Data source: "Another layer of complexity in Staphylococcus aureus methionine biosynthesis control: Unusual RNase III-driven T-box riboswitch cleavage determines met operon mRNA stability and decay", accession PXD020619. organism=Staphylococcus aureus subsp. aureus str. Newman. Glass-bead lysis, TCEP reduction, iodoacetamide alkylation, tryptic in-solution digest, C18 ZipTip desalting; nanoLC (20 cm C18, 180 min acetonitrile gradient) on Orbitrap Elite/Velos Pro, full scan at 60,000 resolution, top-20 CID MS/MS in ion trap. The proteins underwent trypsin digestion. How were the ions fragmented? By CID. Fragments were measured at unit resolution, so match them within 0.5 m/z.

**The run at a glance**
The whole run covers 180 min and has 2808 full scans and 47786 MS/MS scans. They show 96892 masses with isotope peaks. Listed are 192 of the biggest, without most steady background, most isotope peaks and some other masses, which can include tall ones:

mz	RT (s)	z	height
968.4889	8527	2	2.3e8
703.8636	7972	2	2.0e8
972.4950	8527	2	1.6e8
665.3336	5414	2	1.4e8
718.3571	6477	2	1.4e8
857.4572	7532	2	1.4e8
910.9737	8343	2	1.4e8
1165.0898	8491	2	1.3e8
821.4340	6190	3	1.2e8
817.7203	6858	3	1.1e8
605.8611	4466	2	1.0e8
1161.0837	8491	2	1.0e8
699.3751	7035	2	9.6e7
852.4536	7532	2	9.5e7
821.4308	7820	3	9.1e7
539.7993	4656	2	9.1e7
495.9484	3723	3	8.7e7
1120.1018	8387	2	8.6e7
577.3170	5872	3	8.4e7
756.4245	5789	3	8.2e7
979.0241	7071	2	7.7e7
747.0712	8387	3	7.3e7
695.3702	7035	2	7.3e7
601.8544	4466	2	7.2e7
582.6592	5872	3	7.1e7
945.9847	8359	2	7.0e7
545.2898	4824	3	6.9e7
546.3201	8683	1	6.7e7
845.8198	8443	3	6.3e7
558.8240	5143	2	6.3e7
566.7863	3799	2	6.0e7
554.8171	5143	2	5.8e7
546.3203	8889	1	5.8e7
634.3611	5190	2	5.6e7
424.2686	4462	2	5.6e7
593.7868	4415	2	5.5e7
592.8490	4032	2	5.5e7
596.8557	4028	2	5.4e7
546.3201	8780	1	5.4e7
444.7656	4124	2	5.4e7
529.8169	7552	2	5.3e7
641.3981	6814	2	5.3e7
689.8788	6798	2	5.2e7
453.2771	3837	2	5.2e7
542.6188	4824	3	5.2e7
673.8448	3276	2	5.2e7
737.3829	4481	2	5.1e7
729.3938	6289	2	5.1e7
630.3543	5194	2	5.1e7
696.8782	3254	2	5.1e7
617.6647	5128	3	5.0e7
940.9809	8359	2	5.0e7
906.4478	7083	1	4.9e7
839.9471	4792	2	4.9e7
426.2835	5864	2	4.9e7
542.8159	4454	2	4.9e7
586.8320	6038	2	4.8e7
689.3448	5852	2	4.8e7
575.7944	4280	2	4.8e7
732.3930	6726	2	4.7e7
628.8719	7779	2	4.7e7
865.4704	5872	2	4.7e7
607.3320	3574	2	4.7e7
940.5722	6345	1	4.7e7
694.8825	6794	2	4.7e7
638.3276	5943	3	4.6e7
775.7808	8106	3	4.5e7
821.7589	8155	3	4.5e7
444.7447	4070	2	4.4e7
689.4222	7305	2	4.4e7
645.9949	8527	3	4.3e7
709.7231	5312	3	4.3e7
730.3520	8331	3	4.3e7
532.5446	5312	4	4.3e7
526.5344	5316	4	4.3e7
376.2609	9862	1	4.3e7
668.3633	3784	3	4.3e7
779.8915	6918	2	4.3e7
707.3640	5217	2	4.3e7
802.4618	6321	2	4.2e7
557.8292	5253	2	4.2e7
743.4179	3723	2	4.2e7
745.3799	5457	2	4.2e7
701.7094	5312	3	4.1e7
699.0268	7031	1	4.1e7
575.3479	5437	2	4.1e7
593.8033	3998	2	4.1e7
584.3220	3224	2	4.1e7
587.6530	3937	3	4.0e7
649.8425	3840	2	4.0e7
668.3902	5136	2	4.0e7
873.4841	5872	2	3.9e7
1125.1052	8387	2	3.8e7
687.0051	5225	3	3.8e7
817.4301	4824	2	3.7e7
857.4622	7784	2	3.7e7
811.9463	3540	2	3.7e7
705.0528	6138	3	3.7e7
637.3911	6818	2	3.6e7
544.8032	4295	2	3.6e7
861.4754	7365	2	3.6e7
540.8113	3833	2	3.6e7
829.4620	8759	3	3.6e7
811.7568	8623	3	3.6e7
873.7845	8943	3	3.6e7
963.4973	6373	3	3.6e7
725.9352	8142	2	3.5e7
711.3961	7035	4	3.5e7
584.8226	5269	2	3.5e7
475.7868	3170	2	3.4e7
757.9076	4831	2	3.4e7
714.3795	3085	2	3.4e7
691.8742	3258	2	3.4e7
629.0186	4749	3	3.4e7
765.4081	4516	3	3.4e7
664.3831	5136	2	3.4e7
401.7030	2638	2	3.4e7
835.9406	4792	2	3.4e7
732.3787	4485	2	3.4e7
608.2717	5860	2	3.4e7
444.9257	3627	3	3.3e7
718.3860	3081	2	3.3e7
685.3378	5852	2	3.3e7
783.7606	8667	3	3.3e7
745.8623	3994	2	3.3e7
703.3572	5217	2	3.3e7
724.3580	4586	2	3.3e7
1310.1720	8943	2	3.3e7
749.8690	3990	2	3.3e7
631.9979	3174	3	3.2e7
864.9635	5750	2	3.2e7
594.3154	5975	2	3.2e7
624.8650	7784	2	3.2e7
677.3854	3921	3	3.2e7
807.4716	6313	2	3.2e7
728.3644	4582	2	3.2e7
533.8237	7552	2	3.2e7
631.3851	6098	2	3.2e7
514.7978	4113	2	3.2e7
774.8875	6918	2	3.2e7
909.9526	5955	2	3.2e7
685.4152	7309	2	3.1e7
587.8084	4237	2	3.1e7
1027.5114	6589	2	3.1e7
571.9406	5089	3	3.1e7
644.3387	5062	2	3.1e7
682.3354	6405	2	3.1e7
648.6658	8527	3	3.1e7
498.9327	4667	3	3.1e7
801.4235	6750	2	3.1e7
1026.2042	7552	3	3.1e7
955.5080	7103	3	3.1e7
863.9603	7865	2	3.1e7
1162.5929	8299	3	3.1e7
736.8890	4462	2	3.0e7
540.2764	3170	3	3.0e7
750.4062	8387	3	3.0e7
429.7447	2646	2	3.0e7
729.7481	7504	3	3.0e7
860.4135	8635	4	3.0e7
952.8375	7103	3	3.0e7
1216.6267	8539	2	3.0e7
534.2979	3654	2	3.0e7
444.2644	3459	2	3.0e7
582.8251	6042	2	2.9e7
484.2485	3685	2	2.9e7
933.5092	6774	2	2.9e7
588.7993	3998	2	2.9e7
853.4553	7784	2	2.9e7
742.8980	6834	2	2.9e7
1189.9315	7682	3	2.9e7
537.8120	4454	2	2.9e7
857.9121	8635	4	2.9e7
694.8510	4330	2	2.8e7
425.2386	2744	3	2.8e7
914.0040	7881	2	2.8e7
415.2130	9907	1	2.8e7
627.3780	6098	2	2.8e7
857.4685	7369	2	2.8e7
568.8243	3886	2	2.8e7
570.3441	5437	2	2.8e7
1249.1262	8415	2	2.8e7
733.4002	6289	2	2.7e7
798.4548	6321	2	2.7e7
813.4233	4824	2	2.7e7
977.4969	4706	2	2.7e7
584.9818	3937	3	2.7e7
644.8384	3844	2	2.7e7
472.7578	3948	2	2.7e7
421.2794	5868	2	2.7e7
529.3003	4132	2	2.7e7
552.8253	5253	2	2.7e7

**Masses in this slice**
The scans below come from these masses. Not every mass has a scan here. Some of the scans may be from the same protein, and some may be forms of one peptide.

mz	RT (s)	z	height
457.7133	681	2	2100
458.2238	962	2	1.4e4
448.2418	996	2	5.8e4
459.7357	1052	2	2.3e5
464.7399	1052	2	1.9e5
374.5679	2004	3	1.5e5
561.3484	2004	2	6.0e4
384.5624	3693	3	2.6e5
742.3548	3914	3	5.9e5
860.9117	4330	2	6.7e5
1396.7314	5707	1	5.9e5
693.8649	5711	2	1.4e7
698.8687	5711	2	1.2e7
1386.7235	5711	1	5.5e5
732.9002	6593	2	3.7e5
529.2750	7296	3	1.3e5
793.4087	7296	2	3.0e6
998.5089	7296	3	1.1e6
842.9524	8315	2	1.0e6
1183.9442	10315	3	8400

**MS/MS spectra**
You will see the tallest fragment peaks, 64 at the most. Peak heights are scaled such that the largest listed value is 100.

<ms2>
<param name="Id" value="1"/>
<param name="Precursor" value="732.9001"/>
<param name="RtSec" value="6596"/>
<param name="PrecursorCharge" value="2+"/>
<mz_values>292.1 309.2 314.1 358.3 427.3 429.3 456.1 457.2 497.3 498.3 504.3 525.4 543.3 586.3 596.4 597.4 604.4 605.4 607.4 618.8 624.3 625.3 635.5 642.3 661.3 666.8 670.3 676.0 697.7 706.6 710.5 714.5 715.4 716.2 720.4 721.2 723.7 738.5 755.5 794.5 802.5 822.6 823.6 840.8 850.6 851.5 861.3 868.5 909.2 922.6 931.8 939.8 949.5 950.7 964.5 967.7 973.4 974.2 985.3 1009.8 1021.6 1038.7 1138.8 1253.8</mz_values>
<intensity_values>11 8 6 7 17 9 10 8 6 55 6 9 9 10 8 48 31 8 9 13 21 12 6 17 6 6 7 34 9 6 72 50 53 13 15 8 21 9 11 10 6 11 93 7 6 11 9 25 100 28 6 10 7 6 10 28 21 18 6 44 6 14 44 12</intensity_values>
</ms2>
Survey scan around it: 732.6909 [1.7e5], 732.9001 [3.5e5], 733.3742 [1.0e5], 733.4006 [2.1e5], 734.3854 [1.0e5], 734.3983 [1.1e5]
Top candidate: NPDESVLLVAIER[Label:13C(6)15N(4)]
Confidence: almost certain
Ion assignments:
mz,ion
309.2,b3-H2O
314.1,y2
427.3,y3
456.1,b4
498.3,y4
525.4,b5-H2O
543.3,b5
597.4,y5
624.3,b6-H2O
642.3,b6
676.0,y12^2+
710.5,y6
755.5,b7
823.6,y7
850.6,b8-H2O
851.5,b8-NH3
868.5,b8
922.6,y8
949.5,b9-H2O
967.7,b9
1009.8,y9
1021.6,b10-NH3
1038.7,b10
1138.8,y10
1253.8,y11

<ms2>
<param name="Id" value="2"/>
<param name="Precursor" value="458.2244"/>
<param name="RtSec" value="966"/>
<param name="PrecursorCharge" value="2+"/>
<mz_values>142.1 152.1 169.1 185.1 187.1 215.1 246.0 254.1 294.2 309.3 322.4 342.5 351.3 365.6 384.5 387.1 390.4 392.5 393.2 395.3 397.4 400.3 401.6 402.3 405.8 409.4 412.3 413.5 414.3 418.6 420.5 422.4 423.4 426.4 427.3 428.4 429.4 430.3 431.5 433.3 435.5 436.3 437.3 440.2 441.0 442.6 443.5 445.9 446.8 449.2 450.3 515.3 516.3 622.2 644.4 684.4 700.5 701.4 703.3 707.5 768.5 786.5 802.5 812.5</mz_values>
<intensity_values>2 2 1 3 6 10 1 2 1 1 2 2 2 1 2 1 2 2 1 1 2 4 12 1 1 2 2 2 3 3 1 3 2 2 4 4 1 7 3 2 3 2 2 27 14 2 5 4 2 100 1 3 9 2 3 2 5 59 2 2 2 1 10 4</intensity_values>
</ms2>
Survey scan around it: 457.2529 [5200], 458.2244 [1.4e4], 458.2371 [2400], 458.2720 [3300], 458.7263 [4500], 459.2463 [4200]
Top candidate: LTGQDSER[Label:13C(6)15N(4)]
Confidence: almost certain
Ion assignments:
mz,ion
185.1,y1
187.1,a2
215.1,b2
400.3,b4
401.6,y7^2+
449.2,precursor-H2O^2+
515.3,b5
516.3,y4
644.4,y5
701.4,y6
802.5,y7

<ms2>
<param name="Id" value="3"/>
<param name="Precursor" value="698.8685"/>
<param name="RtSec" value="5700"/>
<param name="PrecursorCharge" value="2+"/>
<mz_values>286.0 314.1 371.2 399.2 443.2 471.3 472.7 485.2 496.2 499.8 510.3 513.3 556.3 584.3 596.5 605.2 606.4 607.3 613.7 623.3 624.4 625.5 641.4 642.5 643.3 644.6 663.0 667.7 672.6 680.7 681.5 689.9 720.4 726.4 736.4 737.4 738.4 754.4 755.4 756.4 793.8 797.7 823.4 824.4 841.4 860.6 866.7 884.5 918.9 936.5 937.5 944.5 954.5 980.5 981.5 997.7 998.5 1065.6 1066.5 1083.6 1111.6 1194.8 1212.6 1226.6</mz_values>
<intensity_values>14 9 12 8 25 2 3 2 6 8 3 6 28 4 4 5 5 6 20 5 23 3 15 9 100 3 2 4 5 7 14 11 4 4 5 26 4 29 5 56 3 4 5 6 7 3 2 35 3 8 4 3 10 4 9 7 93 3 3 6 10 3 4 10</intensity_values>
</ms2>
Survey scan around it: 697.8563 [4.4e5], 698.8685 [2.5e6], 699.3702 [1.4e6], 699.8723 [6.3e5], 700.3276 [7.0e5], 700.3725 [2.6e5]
Top candidate: GLDINQLSLEER[Label:13C(6)15N(4)]
Confidence: highly likely
Also possible: GLDINQISLEER[Label:13C(6)15N(4)] (less likely)
Ion assignments under the best match:
mz,ion
286.0,b3
314.1,y2
371.2,a4
399.2,b4
443.2,y3
485.2,a5
496.2,b5-NH3
499.8,y8^2+
513.3,b5
556.3,y4
613.7,y10^2+
623.3,b6-H2O
624.4,b6-NH3
625.5,b6-NH3 isotope
641.4,b6
643.3,y5
689.9,precursor-H2O^2+
726.4,a7
736.4,b7-H2O
737.4,b7-NH3
754.4,b7
755.4,b7 isotope
756.4,y6
823.4,b8-H2O
824.4,b8-NH3
841.4,b8
884.5,y7
936.5,b9-H2O
954.5,b9
980.5,y8-H2O
981.5,y8-NH3
998.5,y8
1065.6,b10-H2O
1066.5,b10-NH3
1083.6,b10
1111.6,y9
1212.6,b11
1226.6,y10

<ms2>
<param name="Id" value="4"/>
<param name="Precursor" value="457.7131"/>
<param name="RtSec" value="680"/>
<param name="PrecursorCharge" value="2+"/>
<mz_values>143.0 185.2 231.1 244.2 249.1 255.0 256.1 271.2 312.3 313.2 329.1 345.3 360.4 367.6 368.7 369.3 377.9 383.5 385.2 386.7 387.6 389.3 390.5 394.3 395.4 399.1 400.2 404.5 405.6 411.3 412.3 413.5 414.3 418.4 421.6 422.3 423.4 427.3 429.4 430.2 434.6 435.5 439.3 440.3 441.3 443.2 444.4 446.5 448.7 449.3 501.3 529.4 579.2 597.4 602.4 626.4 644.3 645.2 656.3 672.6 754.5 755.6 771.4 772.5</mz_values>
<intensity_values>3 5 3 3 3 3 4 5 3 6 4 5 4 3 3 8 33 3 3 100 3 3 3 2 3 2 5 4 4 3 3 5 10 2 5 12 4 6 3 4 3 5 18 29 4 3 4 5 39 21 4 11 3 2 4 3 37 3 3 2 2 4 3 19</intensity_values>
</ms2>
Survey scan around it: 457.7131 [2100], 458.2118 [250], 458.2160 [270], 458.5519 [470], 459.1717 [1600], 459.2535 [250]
Top candidate: AAQDDTQR[Label:13C(6)15N(4)]
Confidence: almost certain
Ion assignments:
mz,ion
143.0,b2
185.2,y1
271.2,b3
313.2,y2
369.3,b4-NH3
377.9,y6-H2O^2+
386.7,y6^2+
414.3,y3
422.3,y7^2+
448.7,precursor-H2O^2+
501.3,b5
529.4,y4
602.4,b6
626.4,y5-H2O
644.3,y5
645.2,y5 isotope
772.5,y6

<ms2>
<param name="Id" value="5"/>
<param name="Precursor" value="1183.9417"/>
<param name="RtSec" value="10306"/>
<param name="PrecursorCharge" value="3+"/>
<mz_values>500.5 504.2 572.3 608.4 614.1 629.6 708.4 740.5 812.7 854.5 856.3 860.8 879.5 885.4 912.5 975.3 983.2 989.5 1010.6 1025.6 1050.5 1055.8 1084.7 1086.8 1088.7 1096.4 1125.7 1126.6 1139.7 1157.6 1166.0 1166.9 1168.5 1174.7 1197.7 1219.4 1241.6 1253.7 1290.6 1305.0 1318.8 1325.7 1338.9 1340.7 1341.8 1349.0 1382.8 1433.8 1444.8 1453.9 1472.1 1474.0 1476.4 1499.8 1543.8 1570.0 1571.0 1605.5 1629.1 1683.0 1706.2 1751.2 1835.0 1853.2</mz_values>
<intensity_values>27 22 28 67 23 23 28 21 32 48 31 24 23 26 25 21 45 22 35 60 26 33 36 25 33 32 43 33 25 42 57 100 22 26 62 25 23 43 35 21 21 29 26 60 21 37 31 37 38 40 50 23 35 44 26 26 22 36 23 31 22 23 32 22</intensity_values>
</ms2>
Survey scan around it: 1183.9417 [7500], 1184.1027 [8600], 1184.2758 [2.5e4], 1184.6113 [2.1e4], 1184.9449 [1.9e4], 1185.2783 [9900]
Top candidate: LPVVNFAAGGVATPQDAALMMELGADGVFVGSGIFK
Confidence: highly likely
Ion assignments:
mz,ion
608.4,y6
854.5,y8
879.5,y17^2+
1010.6,y10
1025.6,b11
1125.7,y11
1126.6,y11 isotope
1197.7,b13
1253.7,y13
1349.0,b28^2+
1472.1,b30^2+
1543.8,b32^2+
1629.1,b34^2+

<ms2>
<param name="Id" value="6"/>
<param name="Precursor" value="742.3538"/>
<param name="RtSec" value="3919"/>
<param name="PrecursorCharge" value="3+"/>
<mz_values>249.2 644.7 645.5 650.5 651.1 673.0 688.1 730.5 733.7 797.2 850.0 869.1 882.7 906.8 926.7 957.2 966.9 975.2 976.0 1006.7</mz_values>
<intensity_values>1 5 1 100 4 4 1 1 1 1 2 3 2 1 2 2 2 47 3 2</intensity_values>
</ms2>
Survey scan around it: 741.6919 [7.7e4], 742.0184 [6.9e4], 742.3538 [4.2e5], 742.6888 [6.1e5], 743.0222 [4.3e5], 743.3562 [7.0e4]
Top candidate: YLPDGSDNPDFNPNK[Label:13C(6)15N(2)]PQYK[Label:13C(6)15N(2)]
Confidence: about even
Ion assignments:
mz,ion
650.5,y17^3+
869.1,y15^2+
975.2,y17^2+

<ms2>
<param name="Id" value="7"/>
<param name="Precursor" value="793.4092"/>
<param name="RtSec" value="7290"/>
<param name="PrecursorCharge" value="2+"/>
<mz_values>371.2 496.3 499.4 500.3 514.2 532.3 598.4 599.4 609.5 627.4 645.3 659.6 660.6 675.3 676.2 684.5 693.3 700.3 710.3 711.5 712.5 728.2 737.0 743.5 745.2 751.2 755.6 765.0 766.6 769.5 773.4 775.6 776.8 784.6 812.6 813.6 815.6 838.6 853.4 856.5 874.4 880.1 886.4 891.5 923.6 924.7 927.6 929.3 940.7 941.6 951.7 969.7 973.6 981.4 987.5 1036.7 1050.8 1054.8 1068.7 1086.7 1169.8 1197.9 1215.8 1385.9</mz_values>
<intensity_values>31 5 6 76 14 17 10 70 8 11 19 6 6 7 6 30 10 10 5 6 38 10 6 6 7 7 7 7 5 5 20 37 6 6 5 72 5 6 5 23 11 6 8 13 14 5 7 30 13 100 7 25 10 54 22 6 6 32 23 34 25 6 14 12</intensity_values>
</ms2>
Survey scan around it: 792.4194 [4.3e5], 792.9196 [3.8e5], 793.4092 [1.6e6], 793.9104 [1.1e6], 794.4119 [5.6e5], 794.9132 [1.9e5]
Top candidate: ISSEDIQTLVEWR[Label:13C(6)15N(4)]
Confidence: almost certain
Ion assignments:
mz,ion
371.2,y2
500.3,y3
514.2,b5-H2O
532.3,b5
599.4,y4
627.4,b6-H2O
645.3,b6
684.5,y11-H2O^2+
693.3,y11^2+
712.5,y5
737.0,y12^2+
755.6,b7-H2O
773.4,b7
784.6,precursor-H2O^2+
813.6,y6
856.5,b8-H2O
874.4,b8
923.6,y7-H2O
924.7,y7-H2O isotope
941.6,y7
969.7,b9-H2O
987.5,b9
1036.7,y8-H2O
1054.8,y8
1068.7,b10-H2O
1086.7,b10
1169.8,y9
1215.8,b11
1385.9,y11

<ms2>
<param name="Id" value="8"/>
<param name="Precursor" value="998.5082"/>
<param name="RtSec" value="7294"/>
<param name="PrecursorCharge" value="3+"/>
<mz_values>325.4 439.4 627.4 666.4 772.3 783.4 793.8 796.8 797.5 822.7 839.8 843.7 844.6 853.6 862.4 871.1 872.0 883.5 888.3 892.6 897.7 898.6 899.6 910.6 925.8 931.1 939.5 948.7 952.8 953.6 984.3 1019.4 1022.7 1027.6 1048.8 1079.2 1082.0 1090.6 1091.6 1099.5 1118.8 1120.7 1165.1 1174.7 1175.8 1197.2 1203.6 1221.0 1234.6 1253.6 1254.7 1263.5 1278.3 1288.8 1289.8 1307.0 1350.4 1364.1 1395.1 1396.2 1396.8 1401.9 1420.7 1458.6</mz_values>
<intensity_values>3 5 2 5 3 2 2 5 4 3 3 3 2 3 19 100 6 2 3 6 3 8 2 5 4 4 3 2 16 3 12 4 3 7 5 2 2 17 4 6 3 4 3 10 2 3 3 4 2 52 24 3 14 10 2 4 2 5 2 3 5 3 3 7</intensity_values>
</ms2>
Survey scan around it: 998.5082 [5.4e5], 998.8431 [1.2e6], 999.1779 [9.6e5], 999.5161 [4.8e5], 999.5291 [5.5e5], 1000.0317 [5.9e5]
Top candidate: AMPIIIHGDAAYPGQGINFETMNLGNLK[Label:13C(6)15N(2)]
Confidence: almost certain
Ion assignments:
mz,ion
439.4,y4
666.4,y6
797.5,y7
822.7,y15^2+
853.6,b17^2+
871.1,y16^2+
898.6,y8
899.6,y8 isotope
910.6,b18^2+
948.7,b9
952.8,y17^2+
984.3,b19^2+
1027.6,y9
1048.8,b20^2+
1090.6,b11
1091.6,b11 isotope
1174.7,y10
1175.8,y10 isotope
1234.6,y23^2+
1253.6,b12
1254.7,b12 isotope
1278.3,b24^2+
1288.8,y11
1289.8,y11 isotope
1396.2,y26^2+
1401.9,y12

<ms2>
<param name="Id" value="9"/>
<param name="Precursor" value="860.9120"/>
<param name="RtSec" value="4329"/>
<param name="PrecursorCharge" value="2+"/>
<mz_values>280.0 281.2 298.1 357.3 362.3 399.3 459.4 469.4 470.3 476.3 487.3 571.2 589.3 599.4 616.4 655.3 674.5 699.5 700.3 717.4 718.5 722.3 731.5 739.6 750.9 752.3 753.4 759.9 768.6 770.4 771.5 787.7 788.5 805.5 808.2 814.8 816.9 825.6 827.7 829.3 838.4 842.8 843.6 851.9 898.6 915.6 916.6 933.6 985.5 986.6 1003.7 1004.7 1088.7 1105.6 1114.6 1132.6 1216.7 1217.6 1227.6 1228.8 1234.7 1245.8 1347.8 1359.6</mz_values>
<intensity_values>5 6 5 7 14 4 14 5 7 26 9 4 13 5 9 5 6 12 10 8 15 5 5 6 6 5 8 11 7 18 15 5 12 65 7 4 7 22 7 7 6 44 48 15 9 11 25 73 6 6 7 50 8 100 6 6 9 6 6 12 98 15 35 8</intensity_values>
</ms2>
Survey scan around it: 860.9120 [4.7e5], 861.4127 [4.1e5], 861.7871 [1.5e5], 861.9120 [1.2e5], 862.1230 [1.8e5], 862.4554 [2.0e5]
Top candidate: ANGMIETAQSEINSQK
Confidence: almost certain
Ion assignments:
mz,ion
357.3,b4-NH3
362.3,y3
459.4,a5 or y4-NH3
469.4,b5-H2O
470.3,b5-NH3
476.3,y4
487.3,b5
589.3,y5
599.4,b6-NH3
616.4,b6
674.5,y12^2+
699.5,b7-H2O
717.4,b7
718.5,y6
768.6,y14^2+
770.4,b8-H2O
788.5,b8
805.5,y7
825.6,y15^2+
851.9,precursor-H2O^2+
898.6,b9-H2O
915.6,y8-H2O
916.6,b9
933.6,y8
985.5,b10-H2O
1004.7,y9
1088.7,y10-NH3
1105.6,y10
1114.6,b11-H2O
1132.6,b11
1216.7,y11-H2O
1227.6,b12-H2O
1234.7,y11
1245.8,b12
1347.8,y12
1359.6,b13

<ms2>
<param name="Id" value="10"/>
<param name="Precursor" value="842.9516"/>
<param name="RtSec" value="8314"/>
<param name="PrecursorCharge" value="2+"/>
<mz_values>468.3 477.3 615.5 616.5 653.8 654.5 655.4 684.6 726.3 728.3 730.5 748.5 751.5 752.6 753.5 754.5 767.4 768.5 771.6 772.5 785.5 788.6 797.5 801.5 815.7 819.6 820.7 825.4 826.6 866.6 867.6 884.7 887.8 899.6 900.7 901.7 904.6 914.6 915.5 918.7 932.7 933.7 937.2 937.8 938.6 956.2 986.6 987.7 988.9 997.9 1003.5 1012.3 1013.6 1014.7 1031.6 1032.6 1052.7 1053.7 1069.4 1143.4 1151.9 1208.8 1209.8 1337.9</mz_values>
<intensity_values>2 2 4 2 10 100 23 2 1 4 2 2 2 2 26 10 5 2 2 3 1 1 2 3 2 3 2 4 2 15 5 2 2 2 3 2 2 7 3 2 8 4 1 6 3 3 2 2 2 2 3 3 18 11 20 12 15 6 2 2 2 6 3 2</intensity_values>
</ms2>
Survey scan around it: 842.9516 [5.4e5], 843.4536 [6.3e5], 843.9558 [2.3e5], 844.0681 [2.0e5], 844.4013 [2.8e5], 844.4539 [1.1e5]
Top candidate: FSIEGVDALVPMLQR[Label:13C(6)15N(4)]
Confidence: almost certain
Ion assignments:
mz,ion
615.5,b6-H2O
616.5,b6-H2O isotope
654.5,y5
655.4,y5 isotope
748.5,b7
753.5,y6
754.5,y6 isotope
801.5,b8-H2O
819.6,b8
820.7,b8 isotope
866.6,y7
867.6,y7 isotope
914.6,b9-H2O
915.5,b9-H2O isotope
932.7,b9
933.7,b9 isotope
937.8,y8
938.6,y8 isotope
1013.6,b10-H2O
1014.7,b10-H2O isotope
1031.6,b10
1032.6,b10 isotope
1052.7,y9
1053.7,y9 isotope
1208.8,y11
1209.8,y11 isotope

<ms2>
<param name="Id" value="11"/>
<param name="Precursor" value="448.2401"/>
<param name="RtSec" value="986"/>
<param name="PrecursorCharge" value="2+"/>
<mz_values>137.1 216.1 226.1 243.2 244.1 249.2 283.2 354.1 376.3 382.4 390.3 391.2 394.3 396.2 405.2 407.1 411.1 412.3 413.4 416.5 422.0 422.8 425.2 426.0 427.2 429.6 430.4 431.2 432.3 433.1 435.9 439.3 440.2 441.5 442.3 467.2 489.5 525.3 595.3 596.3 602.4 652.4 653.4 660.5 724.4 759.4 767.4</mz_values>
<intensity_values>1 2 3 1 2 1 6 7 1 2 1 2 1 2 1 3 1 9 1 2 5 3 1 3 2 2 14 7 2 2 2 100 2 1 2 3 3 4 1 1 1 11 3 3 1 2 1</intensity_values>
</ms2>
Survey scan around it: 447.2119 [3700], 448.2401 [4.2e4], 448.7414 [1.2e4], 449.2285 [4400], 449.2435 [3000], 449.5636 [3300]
Top candidate: QNQIEGAK[Label:13C(6)15N(2)]
Confidence: almost certain
Ion assignments:
mz,ion
283.2,y3
354.1,b3-NH3
412.3,y4
413.4,y4 isotope
439.3,precursor-H2O^2+
467.2,b4-NH3
525.3,y5
652.4,b6-H2O

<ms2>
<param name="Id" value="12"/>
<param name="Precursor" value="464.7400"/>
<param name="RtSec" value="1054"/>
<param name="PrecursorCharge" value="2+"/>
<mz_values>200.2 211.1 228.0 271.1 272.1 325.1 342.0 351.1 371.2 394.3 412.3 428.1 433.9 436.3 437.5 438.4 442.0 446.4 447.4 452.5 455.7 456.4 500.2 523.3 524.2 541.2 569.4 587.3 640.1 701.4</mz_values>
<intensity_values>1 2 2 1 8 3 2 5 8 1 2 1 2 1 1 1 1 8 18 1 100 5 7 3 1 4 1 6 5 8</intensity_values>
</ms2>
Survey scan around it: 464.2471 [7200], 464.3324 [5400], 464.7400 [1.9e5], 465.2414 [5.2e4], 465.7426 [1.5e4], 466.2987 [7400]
Top candidate: QVNSEVSR[Label:13C(6)15N(4)]
Confidence: almost certain
Ion assignments:
mz,ion
272.1,y2
325.1,b3-NH3
351.1,y6^2+
371.2,y3
412.3,b4-NH3
455.7,precursor-H2O^2+
500.2,y4
541.2,b5-NH3
587.3,y5
640.1,b6-NH3
701.4,y6

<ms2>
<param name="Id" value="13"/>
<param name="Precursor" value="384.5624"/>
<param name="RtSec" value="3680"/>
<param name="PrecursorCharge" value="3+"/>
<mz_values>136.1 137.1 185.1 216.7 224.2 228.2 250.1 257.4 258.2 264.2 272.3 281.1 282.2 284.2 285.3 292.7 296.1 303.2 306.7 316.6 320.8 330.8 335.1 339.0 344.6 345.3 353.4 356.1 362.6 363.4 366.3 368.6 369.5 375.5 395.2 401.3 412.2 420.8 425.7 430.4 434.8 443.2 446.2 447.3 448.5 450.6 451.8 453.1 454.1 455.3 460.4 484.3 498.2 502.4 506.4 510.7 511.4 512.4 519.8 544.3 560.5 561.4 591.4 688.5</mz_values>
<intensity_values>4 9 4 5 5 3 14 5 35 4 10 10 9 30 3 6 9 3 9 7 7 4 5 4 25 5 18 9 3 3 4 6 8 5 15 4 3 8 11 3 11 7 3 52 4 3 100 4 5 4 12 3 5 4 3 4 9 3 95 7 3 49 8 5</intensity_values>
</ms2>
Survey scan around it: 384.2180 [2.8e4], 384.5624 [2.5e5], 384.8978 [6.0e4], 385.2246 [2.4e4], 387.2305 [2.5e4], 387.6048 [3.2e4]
Top candidate: LK[Label:13C(6)15N(2)]LPMNYVR[Label:13C(6)15N(4)]
Confidence: almost certain
Ion assignments:
mz,ion
136.1,imm. Y
185.1,y1
250.1,b2
281.1,y4^2+
284.2,y2
296.1,b5^2+
345.3,b3-H2O
353.4,b6^2+
363.4,b3
395.2,y6^2+
425.7,b7-H2O^2+
434.8,b7^2+
447.3,y3
448.5,y3 isotope
451.8,y7^2+
460.4,b4
484.3,b8^2+
519.8,y8^2+
561.4,y4
591.4,b5

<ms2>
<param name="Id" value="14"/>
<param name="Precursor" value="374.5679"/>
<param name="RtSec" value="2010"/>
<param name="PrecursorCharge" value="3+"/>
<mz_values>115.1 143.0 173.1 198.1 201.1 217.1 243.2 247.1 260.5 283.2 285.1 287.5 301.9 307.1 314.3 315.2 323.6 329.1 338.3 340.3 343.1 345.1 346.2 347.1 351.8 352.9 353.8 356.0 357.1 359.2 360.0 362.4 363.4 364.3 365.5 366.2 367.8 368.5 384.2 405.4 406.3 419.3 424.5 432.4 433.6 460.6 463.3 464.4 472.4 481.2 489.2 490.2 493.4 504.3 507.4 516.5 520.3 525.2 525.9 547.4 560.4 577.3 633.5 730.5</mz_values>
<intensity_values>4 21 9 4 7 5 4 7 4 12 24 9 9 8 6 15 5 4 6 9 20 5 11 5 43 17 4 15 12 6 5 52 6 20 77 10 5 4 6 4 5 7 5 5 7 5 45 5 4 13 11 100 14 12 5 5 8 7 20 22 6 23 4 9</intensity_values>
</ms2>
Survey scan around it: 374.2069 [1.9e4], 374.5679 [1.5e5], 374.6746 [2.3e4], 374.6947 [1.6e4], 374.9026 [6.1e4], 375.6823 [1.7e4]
Top candidate: AAIK[Label:13C(6)15N(2)]PITTYK[Label:13C(6)15N(2)]
Confidence: almost certain
Ion assignments:
mz,ion
115.1,a2
143.0,b2
301.9,b6^2+
365.5,y6^2+
419.3,y3
489.2,b5
490.2,y8^2+
520.3,y4
525.9,y9^2+
730.5,y6

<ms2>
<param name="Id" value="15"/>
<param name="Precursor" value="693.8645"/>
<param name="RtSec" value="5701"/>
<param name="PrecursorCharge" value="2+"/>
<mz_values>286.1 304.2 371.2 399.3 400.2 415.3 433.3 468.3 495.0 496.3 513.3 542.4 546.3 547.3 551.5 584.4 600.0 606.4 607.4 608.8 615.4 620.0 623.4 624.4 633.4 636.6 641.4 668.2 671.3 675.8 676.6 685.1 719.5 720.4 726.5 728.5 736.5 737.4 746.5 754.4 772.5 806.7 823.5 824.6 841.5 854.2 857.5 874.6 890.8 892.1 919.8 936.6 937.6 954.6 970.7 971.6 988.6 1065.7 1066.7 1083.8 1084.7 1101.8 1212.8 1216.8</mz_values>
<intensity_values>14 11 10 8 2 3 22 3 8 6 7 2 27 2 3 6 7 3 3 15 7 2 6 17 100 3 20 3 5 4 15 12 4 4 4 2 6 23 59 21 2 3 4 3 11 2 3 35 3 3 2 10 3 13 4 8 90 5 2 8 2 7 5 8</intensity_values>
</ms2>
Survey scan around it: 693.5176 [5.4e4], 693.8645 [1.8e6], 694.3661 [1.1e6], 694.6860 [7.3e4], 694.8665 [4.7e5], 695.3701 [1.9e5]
Relative to scan 3, this peptide measures about 10.01 Da lighter. Recurring here: that scan's b3, b4, b5, b6, b7, b8, b9 and b11. Shifted by that mass: that scan's y2 to 304.2, y3 to 433.3, y4 to 546.3, y5 to 633.4, y6 to 746.5.
Top candidate: GLDINQLSLEER
Confidence: highly likely
Also possible: GLDINQISLEER (less likely)
Ion assignments under the best match:
mz,ion
286.1,b3
304.2,y2
371.2,a4
399.3,b4
400.2,b4 isotope
415.3,y3-H2O
433.3,y3
495.0,y8^2+
496.3,b5-NH3
513.3,b5
546.3,y4
547.3,y4 isotope
551.5,y9^2+
608.8,y10^2+
615.4,y5-H2O
623.4,b6-H2O
624.4,b6-NH3
633.4,y5
641.4,b6
685.1,precursor-H2O^2+
726.5,a7
728.5,y6-H2O
736.5,b7-H2O
737.4,b7-NH3
746.5,y6
754.4,b7
823.5,b8-H2O
841.5,b8
857.5,y7-NH3
874.6,y7
936.6,b9-H2O
954.6,b9
971.6,y8-NH3
988.6,y8
1065.7,b10-H2O
1101.8,y9
1212.8,b11
1216.8,y10

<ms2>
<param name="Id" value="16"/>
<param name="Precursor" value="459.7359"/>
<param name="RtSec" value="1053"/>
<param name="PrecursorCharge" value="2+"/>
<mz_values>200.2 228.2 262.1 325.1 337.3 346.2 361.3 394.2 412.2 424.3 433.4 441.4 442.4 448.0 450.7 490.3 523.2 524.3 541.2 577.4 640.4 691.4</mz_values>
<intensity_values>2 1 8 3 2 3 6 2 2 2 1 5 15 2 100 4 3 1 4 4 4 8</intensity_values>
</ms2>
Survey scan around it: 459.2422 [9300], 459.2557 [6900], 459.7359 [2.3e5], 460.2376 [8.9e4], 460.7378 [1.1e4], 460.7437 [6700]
Compared with scan 12, the neutral mass is about 10.01 Da lighter. Moved by the same mass: that scan's y2 to 262.1, y3 to 361.3, y4 to 490.3, y5 to 577.4, y6 to 691.4.
Top candidate: QVNSEVSR
Confidence: almost certain
Ion assignments:
mz,ion
200.2,a2
228.2,b2
262.1,y2
325.1,b3-NH3
346.2,y6^2+
361.3,y3
450.7,precursor-H2O^2+
490.3,y4
541.2,b5-NH3
577.4,y5
640.4,b6-NH3
691.4,y6

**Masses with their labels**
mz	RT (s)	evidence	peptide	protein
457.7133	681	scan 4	AAQDDTQR[Label:13C(6)15N(4)]	odhA
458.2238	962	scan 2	LTGQDSER[Label:13C(6)15N(4)]	odhA
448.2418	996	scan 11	QNQIEGAK[Label:13C(6)15N(2)]	pyrE
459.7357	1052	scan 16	QVNSEVSR	pdxS
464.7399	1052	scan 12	QVNSEVSR[Label:13C(6)15N(4)]	pdxS
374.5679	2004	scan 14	AAIK[Label:13C(6)15N(2)]PITTYK[Label:13C(6)15N(2)]	leuD
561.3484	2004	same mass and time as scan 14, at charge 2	AAIK[Label:13C(6)15N(2)]PITTYK[Label:13C(6)15N(2)]	leuD
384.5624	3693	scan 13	LK[Label:13C(6)15N(2)]LPMNYVR[Label:13C(6)15N(4)]	pyrE
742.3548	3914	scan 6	YLPDGSDNPDFNPNK[Label:13C(6)15N(2)]PQYK[Label:13C(6)15N(2)] (uncertain)	leuD, if the peptide is right
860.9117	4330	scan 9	ANGMIETAQSEINSQK	atpF
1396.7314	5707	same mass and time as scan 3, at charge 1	GLDINQLSLEER[Label:13C(6)15N(4)]	pdxS
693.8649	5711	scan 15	GLDINQLSLEER	pdxS
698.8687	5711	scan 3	GLDINQLSLEER[Label:13C(6)15N(4)]	pdxS
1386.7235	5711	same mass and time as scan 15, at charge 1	GLDINQLSLEER	pdxS
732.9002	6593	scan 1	NPDESVLLVAIER[Label:13C(6)15N(4)]	odhA
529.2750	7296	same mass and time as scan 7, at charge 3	ISSEDIQTLVEWR[Label:13C(6)15N(4)]	pyrE
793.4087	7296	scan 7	ISSEDIQTLVEWR[Label:13C(6)15N(4)]	pyrE
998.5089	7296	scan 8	AMPIIIHGDAAYPGQGINFETMNLGNLK[Label:13C(6)15N(2)]	odhA
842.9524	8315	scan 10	FSIEGVDALVPMLQR[Label:13C(6)15N(4)]	odhA
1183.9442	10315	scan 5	LPVVNFAAGGVATPQDAALMMELGADGVFVGSGIFK	pdxS

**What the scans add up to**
- Scans 1, 2, 4, 8 and 10: 5 peptides of 2-oxoglutarate dehydrogenase E1 component (odhA, A6QGW6). These scans cover residues 209-223, 330-337, 348-375, 611-618 and 834-846 of its 932 residues.
- Scans 3, 5, 12, 15 and 16: 3 peptides of Pyridoxal 5'-phosphate synthase subunit PdxS (pdxS, A6QEH1). These scans cover residues 167-174, 206-241 and 278-289 of its 295 residues.
- Scans 7, 11 and 13: 3 peptides of Orotate phosphoribosyltransferase (pyrE, P65916). These scans cover residues 86-94, 103-110 and 187-199 of its 203 residues.